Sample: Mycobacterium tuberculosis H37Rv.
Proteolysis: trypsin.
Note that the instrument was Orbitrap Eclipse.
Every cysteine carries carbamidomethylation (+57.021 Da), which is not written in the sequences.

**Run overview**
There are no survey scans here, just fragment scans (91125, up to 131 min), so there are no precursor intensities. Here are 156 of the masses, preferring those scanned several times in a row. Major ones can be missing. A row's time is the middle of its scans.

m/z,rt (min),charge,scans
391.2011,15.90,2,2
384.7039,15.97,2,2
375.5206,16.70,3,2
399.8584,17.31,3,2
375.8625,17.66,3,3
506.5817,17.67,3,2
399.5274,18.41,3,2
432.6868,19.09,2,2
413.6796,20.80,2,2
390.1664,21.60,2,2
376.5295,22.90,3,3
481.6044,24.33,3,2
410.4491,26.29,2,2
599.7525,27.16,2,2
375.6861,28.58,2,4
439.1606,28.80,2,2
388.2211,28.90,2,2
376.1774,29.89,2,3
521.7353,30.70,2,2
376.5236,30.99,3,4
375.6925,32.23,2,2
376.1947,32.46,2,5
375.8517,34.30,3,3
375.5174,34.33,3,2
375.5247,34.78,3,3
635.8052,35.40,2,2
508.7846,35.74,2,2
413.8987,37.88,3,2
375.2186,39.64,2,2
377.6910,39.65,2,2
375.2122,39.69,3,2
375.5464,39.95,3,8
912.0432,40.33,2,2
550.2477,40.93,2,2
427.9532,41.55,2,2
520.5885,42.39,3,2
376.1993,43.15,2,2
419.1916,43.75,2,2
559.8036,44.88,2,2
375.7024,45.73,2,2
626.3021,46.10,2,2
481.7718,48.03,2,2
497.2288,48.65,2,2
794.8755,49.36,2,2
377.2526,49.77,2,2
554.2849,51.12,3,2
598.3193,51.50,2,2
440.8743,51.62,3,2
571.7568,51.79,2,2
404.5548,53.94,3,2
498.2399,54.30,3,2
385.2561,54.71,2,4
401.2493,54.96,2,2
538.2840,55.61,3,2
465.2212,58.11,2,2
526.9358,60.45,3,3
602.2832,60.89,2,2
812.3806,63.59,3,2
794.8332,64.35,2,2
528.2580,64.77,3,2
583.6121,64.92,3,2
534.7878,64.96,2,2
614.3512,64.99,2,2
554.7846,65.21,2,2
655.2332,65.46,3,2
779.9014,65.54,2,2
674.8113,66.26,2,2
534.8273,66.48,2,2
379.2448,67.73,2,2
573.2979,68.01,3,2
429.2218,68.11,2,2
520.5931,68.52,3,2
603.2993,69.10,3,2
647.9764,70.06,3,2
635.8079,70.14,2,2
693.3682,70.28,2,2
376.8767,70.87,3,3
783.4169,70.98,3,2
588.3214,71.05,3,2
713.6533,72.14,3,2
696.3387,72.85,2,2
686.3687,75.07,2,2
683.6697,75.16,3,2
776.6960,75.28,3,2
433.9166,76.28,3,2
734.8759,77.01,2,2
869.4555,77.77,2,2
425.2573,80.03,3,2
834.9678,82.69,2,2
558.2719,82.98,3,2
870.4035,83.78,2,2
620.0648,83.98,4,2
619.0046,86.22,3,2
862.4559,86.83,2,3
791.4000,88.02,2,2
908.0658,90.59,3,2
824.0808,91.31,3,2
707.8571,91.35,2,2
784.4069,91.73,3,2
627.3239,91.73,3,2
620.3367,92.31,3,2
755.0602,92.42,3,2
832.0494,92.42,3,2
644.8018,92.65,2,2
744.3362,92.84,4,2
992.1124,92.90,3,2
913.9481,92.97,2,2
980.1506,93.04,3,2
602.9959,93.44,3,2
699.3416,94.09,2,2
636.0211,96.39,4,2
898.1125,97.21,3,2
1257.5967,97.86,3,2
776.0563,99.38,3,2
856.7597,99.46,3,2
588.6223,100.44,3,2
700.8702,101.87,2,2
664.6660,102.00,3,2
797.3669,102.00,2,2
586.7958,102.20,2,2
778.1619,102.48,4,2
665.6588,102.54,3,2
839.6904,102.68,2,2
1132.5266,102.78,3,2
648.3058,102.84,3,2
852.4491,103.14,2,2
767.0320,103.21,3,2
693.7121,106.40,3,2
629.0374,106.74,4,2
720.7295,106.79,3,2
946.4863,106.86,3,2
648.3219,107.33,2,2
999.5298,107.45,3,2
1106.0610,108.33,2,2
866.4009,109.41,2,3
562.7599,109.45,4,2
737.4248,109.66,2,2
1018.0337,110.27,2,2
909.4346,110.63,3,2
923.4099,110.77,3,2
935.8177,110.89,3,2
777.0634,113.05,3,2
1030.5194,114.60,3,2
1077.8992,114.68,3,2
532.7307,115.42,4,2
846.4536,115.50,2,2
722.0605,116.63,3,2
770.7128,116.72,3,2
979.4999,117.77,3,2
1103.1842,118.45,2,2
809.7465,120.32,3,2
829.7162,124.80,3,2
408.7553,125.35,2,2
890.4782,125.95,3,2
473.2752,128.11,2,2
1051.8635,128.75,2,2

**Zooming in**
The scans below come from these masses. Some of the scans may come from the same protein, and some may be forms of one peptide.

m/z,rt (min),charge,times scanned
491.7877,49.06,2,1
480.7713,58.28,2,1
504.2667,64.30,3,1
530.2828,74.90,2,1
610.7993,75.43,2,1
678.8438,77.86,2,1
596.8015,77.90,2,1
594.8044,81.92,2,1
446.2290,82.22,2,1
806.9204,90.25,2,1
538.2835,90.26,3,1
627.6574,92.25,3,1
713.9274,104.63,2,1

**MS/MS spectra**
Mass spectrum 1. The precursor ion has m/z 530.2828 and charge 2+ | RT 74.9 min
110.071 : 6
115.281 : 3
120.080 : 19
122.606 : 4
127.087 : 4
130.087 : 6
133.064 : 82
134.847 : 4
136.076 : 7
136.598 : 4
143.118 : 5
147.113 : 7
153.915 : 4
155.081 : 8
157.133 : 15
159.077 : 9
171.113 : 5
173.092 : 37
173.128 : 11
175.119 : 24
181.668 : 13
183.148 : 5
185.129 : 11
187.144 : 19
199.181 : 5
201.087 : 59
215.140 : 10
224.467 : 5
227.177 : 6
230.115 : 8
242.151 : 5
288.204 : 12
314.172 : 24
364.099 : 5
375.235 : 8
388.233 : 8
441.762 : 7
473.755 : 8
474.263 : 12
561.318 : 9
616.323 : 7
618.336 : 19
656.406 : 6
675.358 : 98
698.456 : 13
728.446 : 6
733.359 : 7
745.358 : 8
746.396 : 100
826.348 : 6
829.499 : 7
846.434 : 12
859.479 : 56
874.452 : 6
Possible sequences:
1. AELAGGWSIR (almost certain, 99%)
Source protein: Thymidine phosphorylase (deoA, P9WFS1)
Ions assigned:
746.396,y7
675.358,y6
201.087,b2
859.479,y8
173.092,a2
314.172,b3
175.119,y1
618.336,y5
157.133,internal LA-CO
288.204,y2
185.129,internal LA
561.318,y4
375.235,y3
242.151,internal LAG

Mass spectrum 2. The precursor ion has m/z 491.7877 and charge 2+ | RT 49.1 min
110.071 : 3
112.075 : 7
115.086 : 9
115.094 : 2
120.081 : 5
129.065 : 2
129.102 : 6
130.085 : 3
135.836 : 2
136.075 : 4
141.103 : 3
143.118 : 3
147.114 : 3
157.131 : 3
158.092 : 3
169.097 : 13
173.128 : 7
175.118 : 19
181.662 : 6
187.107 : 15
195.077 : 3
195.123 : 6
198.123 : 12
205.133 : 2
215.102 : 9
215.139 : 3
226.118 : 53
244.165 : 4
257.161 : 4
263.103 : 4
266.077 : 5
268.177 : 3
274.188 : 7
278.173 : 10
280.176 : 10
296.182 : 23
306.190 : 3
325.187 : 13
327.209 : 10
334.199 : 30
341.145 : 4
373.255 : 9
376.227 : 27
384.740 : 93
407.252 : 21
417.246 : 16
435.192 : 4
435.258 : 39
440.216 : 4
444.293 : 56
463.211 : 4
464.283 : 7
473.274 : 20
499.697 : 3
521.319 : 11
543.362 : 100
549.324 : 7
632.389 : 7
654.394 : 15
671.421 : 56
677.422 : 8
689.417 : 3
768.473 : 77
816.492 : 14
Possible sequences:
1. VDPQVAVVR (almost certain, 99%)
Source protein: Uncharacterized RNA pseudouridine synthase Rv1711 (Rv1711, P9WHQ1)
Ions assigned:
543.362,y5
384.740,y7²⁺
768.473,y7
671.421,y6
444.293,y4
226.118,internal PQ
376.227,y7-NH3²⁺
175.118,y1
187.107,a2
654.394,y6-NH3
325.187,internal PQV
198.123,internal PQ-CO
215.102,b2
373.255,y3
274.188,y2
257.161,y2-NH3
440.216,b4
341.145,internal DPQ
158.092,y1-NH3

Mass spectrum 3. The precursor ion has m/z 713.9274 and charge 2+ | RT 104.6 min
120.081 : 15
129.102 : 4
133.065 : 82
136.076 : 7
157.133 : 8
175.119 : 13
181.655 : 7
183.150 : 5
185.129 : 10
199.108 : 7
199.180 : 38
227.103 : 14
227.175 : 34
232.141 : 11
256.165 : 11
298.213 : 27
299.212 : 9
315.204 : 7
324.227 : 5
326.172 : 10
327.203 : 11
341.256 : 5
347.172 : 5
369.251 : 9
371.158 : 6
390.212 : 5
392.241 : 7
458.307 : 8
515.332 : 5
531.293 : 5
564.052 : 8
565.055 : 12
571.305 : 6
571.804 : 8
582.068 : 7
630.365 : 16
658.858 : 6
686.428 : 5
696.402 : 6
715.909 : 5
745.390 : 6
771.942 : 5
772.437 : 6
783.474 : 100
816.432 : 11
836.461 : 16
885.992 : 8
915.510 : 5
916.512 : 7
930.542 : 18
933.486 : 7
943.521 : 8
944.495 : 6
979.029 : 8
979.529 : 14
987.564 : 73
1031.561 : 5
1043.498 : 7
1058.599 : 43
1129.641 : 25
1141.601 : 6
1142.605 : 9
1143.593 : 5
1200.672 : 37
Possible sequences:
1. LLAAAGFPVEALVR (almost certain, 99%)
Source protein: Uncharacterized RNA pseudouridine synthase Rv1711 (Rv1711, P9WHQ1)
Ions assigned:
783.474,y7
987.564,y9
1058.599,y10
199.180,a2
1200.672,y12
227.175,b2
298.213,b3
1129.641,y11
930.542,y8
120.081,immonium F
175.119,y1
327.203,internal LAAA
256.165,internal LAA
185.129,internal LA
326.172,internal PVE
369.251,b4
157.133,internal LA-CO
458.307,y4
392.241,y7²⁺
347.172,internal AAGF
341.256,a4
686.428,y6

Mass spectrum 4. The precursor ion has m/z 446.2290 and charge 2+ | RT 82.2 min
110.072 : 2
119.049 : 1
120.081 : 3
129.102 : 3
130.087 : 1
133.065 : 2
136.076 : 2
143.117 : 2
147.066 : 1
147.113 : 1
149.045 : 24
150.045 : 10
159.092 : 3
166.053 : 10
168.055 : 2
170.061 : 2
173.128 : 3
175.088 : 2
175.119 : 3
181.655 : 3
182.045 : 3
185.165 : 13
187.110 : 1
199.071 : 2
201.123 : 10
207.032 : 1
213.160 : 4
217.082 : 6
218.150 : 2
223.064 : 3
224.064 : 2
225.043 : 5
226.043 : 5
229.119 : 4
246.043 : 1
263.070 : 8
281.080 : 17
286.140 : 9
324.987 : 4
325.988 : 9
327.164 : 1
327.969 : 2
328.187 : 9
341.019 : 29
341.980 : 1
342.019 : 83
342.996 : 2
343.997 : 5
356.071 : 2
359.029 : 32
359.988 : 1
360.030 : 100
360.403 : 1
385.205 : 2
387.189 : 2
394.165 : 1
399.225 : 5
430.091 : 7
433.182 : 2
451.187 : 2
Possible sequences:
1. VLDIGLDM[Oxidation] (highly likely, 90%)
Source protein: Nicotinate-nucleotide pyrophosphorylase [carboxylating] (nadC, P9WJJ7)
Ions assigned:
281.080,y2
185.165,a2
166.053,y1
328.187,b3
263.070,y2-H2O
217.082,y2-CH4SO
213.160,b2
451.187,y4
387.189,y4-CH4SO
394.165,y3

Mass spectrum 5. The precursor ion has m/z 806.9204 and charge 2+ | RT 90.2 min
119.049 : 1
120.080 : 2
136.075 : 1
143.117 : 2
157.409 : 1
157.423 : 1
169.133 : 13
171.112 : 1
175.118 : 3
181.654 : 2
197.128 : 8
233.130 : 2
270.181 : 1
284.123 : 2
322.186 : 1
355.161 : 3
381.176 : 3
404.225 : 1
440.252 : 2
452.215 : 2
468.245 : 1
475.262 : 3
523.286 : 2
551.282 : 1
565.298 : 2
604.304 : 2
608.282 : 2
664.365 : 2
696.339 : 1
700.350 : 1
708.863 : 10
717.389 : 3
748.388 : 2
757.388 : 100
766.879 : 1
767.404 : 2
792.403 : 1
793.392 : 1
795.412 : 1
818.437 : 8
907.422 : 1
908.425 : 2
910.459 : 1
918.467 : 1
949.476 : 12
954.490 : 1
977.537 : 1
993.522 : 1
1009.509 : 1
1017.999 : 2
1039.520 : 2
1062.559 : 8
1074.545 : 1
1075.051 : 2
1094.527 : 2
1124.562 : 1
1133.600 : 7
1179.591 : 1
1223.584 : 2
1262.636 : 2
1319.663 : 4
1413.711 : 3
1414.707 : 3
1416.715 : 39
Possible sequences:
1. VPPGEALMTLEAQTR (almost certain, 99%)
Source protein: Nicotinate-nucleotide pyrophosphorylase [carboxylating] (nadC, P9WJJ7)
Ions assigned:
757.388,y14²⁺
1416.715,y13
169.133,a2
949.476,y8
708.863,y13²⁺
197.128,b2
818.437,y7
1062.559,y9
1133.600,y10
1319.663,y12
717.389,y6
475.262,y4
381.176,internal PPGE
175.118,y1
355.161,internal PGEA
604.304,y5
284.123,internal PGE
565.298,internal PPGEAL
664.365,b7
452.215,internal PPGEA
523.286,a6
1262.636,y11
748.388,y14-H2O²⁺
551.282,b6
404.225,y3
468.245,internal PGEAL
795.412,b8

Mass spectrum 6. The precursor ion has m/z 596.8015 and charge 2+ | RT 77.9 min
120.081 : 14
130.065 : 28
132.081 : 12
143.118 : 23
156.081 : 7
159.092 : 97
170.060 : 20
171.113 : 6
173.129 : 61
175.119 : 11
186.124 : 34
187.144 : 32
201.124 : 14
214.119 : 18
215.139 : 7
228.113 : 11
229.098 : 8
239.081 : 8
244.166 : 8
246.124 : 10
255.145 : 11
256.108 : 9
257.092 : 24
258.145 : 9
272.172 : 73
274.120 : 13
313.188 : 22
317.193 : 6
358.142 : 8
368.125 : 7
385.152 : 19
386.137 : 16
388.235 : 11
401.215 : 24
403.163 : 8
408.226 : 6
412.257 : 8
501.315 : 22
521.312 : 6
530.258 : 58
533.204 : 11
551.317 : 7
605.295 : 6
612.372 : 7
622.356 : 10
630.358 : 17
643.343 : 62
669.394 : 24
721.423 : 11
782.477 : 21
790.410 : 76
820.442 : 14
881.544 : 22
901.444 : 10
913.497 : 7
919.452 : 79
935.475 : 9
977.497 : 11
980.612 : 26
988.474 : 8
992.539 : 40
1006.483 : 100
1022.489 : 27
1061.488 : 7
Possible sequences:
1. GLSDW[Trp->Kynurenin]ELAAAR (more likely than not, 75%)
2. other (less likely, 25%)
Source protein: Nicotinate-nucleotide pyrophosphorylase [carboxylating] (nadC, P9WJJ7), if the peptide is right
Ions assigned:
159.092,immonium W
1022.489,y9
143.118,a2
501.315,y5
630.358,y6
820.442,y7
388.235,y4
175.119,y1
258.145,b3
171.113,b2
317.193,y3

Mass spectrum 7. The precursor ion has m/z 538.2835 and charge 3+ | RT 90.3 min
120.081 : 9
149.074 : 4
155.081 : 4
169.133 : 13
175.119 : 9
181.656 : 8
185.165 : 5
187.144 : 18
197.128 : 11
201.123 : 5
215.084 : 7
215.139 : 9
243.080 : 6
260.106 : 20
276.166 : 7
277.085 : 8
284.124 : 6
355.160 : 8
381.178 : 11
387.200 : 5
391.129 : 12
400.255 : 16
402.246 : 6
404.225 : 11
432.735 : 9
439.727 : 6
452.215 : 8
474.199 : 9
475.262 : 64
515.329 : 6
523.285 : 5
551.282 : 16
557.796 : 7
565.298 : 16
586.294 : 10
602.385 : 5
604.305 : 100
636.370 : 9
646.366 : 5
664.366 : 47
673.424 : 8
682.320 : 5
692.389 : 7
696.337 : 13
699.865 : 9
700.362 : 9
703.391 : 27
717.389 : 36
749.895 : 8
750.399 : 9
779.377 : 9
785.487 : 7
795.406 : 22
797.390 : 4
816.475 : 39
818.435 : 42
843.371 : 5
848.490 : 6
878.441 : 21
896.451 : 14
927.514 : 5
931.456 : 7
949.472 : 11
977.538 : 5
Same neutral mass as scan 5, in a different charge state and at about the same time. Shared peaks include that scan's b8, y1, y3, y4, y5, y6, y7 and y8.
Possible sequences:
1. VPPGEALMTLEAQTR (almost certain, 99%)
Source protein: Nicotinate-nucleotide pyrophosphorylase [carboxylating] (nadC, P9WJJ7)
Ions assigned:
604.305,y5
475.262,y4
664.366,b7
818.435,y7
717.389,y6
795.406,b8
878.441,b9-H2O
187.144,internal TL-CO
565.298,internal PPGEAL
551.282,b6
896.451,b9
169.133,a2
949.472,y8
197.128,b2
404.225,y3
381.178,internal PPGE
586.294,y5-H2O
175.119,y1
700.362,y6-NH3
636.370,a7
215.139,internal TL
452.215,internal PPGEA
355.160,internal PGEA
276.166,y2
284.124,internal PGE
523.285,a6
387.200,y3-NH3
155.081,internal PG

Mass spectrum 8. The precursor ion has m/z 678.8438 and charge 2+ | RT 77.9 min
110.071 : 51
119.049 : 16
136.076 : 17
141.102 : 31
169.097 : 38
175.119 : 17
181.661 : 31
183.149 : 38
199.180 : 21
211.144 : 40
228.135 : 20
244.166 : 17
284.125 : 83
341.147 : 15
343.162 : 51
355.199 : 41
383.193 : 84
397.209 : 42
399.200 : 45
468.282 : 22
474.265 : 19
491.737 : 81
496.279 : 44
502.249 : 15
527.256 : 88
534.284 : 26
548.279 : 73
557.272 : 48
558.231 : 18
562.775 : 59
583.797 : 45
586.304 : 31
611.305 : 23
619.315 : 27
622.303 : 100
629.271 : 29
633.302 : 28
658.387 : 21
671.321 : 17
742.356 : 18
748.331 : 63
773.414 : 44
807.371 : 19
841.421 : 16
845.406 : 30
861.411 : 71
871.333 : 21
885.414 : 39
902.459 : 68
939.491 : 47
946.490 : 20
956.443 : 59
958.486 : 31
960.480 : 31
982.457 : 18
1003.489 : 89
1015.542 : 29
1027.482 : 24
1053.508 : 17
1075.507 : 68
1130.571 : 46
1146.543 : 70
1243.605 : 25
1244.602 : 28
Possible sequences:
1. IPADVIDAYHAAT (almost certain, 99%)
Source protein: Nucleoid-associated protein Lsr2 (lsr2, P9WIP7)
Ions assigned:
622.303,y12²⁺
383.193,internal PADV
284.125,internal PAD
548.279,b10²⁺
861.411,y8
1146.543,y11
1075.507,y10
748.331,y7
110.071,immonium H
399.200,y4
583.797,b11²⁺
496.279,b5
397.209,b4
211.144,b2
183.149,a2
958.486,b9
960.480,y9
1244.602,y12+i
633.302,y6
619.315,b12²⁺
1243.605,y12
611.305,internal PADVID
468.282,a5
136.076,immonium Y

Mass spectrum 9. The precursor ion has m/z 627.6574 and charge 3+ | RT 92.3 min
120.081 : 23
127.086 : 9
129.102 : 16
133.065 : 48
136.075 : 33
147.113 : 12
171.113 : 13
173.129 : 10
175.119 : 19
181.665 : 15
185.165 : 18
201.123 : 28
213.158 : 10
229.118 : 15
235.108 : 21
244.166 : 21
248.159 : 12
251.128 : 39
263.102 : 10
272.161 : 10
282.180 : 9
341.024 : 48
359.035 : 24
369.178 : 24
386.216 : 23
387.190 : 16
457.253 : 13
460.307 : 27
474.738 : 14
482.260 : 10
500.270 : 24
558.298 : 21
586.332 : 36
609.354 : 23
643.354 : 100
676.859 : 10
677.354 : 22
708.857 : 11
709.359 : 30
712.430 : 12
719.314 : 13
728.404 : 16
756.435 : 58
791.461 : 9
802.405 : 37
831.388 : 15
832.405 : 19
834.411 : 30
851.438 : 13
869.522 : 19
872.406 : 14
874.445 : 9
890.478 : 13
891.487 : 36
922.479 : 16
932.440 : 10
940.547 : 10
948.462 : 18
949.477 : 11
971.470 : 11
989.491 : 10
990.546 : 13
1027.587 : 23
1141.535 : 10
Possible sequences:
1. PSYGLAEATVYVATAGPGR with an M+1 precursor (highly likely, 90%)
Source protein: 4-hydroxyphenylalkanoate adenylyltransferase (fadD29, P95141)
Ions assigned:
136.075,immonium Y
386.216,y4
558.298,y6
175.119,y1
728.404,y8
872.406,b9-H2O
457.253,y5
990.546,y10
971.470,b10-H2O
989.491,b10
874.445,y9-NH3

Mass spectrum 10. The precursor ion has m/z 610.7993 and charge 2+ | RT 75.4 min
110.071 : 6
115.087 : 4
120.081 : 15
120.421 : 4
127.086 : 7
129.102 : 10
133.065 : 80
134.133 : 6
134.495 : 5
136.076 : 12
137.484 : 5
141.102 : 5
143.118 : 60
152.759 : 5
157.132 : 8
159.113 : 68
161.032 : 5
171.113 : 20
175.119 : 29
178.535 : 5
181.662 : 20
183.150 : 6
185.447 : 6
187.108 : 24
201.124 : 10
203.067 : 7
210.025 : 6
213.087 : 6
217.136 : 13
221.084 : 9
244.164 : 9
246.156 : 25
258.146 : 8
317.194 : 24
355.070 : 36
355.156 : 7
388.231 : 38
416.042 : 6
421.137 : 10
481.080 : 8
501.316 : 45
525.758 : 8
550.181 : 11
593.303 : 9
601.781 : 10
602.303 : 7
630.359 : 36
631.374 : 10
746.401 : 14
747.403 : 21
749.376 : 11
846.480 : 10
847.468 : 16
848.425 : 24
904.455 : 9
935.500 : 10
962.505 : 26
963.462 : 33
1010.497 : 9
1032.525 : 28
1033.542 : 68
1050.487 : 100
Possible sequences:
1. GLSDW[Dioxidation]ELAAAR (highly likely, 90%)
Source protein: Nicotinate-nucleotide pyrophosphorylase [carboxylating] (nadC, P9WJJ7)
Ions assigned:
1050.487,y9
143.118,a2
501.316,y5
388.231,y4
630.359,y6
963.462,y8
175.119,y1
246.156,y2
317.194,y3
848.425,y7
171.113,b2
550.181,internal SDW[Dioxidation]E
421.137,internal SDW[Dioxidation]
258.146,b3

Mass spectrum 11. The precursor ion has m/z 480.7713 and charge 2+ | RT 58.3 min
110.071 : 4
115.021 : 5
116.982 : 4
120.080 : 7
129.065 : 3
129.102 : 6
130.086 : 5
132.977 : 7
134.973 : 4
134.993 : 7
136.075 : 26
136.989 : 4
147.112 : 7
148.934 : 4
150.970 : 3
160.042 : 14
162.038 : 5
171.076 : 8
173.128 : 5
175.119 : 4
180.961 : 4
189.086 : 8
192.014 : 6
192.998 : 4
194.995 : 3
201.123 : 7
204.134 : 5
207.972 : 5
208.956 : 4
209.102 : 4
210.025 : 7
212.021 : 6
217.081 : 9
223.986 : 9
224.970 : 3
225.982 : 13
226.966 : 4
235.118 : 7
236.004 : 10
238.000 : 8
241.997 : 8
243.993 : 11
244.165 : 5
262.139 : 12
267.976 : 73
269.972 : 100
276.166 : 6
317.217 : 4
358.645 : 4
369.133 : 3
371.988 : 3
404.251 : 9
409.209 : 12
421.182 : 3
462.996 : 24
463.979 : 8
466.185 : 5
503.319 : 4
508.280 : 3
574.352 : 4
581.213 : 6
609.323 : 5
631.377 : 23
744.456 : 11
Possible sequences:
1. TDIGAVSLGK (highly likely, 90%)
Source protein: Uncharacterized RNA pseudouridine synthase Rv1711 (Rv1711, P9WHQ1)
Ions assigned:
631.377,y7
744.456,y8
404.251,y4
217.081,b2
189.086,a2
147.112,y1
129.102,y1-H2O
130.086,y1-NH3
204.134,y2
503.319,y5
317.217,y3
574.352,y6

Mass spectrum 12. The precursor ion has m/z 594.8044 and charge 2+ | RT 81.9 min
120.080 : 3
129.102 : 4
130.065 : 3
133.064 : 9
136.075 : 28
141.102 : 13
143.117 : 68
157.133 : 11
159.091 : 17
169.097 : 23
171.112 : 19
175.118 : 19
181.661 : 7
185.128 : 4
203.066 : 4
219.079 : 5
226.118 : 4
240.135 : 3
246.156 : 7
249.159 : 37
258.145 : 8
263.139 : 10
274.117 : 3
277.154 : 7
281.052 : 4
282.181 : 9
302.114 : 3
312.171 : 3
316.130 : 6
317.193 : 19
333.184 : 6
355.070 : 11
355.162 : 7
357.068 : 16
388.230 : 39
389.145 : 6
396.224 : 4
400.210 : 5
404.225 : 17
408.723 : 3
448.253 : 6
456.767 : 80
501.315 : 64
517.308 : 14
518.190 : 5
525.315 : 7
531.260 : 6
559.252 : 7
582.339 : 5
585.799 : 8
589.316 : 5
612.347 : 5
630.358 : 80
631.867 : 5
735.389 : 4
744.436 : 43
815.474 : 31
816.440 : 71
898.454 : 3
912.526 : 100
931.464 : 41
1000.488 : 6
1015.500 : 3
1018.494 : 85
Compared with scan 10, this peptide measures about 31.99 Da lighter. The peaks in common include scan 10's b2, b3, y1, y2, y3, y4, y5 and y6. Shifted by that mass: scan 10's y7 to 816.440, y8 to 931.464, y9 to 1018.494.
Possible sequences:
1. GLSDWELAAAR (almost certain, 99%)
Source protein: Nicotinate-nucleotide pyrophosphorylase [carboxylating] (nadC, P9WJJ7)
Ions assigned:
1018.494,y9
630.358,y6
816.440,y7
143.117,a2
501.315,y5
931.464,y8
388.230,y4
317.193,y3
175.118,y1
171.112,b2
159.091,immonium W
157.133,internal LA-CO
258.145,b3
585.799,precursor-H2O²⁺
355.162,b4-H2O
559.252,b5
246.156,y2
1000.488,y9-H2O
316.130,internal WE
389.145,internal SDW
531.260,a5
400.210,y7-NH3²⁺
518.190,internal SDWE
612.347,y6-H2O
203.066,internal SD
185.128,internal LA
302.114,internal DW
240.135,b3-H2O
408.723,y7²⁺
274.117,internal DW-CO
Probable second peptide in the scan: LYPALNLASAR/2 at m/z 594.84, with b2 277.154, y4 404.225, y5 517.308, y7 744.436, y8 815.474, y9 912.526

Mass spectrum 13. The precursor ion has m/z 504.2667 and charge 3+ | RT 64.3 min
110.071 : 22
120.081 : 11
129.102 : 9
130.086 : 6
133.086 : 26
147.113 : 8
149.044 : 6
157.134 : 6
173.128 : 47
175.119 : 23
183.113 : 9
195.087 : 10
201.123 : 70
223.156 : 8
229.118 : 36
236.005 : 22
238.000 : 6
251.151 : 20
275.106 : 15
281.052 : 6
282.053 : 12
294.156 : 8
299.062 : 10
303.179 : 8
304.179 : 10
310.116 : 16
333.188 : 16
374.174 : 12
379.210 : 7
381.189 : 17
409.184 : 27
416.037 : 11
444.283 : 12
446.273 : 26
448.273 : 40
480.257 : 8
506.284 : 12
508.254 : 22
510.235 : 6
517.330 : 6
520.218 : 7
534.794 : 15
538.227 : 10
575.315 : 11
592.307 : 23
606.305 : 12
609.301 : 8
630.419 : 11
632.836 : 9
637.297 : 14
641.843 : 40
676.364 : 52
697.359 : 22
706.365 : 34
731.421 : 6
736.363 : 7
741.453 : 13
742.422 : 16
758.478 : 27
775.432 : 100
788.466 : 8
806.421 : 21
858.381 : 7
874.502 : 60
Possible sequences:
1. VEVDGHVVTELGTR (almost certain, 99%)
Source protein: Uncharacterized RNA pseudouridine synthase Rv1711 (Rv1711, P9WHQ1)
Ions assigned:
775.432,y7
201.123,a2
874.502,y8
676.364,y6
641.843,y12²⁺
229.118,b2
706.365,y13²⁺
409.184,internal VDGH
446.273,y4
175.119,y1
592.307,y11²⁺
697.359,y13-H2O²⁺
110.071,immonium H
333.188,y3
310.116,internal DGH
534.794,y10²⁺
637.297,b6
506.284,y9²⁺
575.315,y5
195.087,internal GH
632.836,y12-H2O²⁺
609.301,a6
294.156,internal GHV
379.210,y7-H2O²⁺
736.363,b7

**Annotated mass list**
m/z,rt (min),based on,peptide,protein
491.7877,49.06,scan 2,VDPQVAVVR,Rv1711
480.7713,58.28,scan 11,TDIGAVSLGK,Rv1711
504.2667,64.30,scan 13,VEVDGHVVTELGTR,Rv1711
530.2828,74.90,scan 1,AELAGGWSIR,deoA
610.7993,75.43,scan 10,GLSDW[Dioxidation]ELAAAR,nadC
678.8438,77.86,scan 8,IPADVIDAYHAAT,lsr2
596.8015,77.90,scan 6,GLSDW[Trp->Kynurenin]ELAAAR (uncertain),"nadC, if the peptide is right"
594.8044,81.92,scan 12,GLSDWELAAAR,nadC
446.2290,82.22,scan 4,VLDIGLDM[Oxidation],nadC
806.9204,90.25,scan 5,VPPGEALMTLEAQTR,nadC
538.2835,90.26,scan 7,VPPGEALMTLEAQTR,nadC
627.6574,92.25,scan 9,PSYGLAEATVYVATAGPGR with an M+1 precursor,fadD29
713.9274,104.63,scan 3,LLAAAGFPVEALVR,Rv1711

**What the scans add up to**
- Scans 2, 3, 11 and 13: 4 peptides of Uncharacterized RNA pseudouridine synthase Rv1711 (Rv1711, P9WHQ1). These scans cover residues 40-62 and 208-231 of its 254 residues.
- Scans 4, 5, 7, 10 and 12: 3 peptides of Nicotinate-nucleotide pyrophosphorylase [carboxylating] (nadC, P9WJJ7). These scans cover residues 2-12, 84-98 and 278-285 of its 285 residues. Scan 6 may belong here too.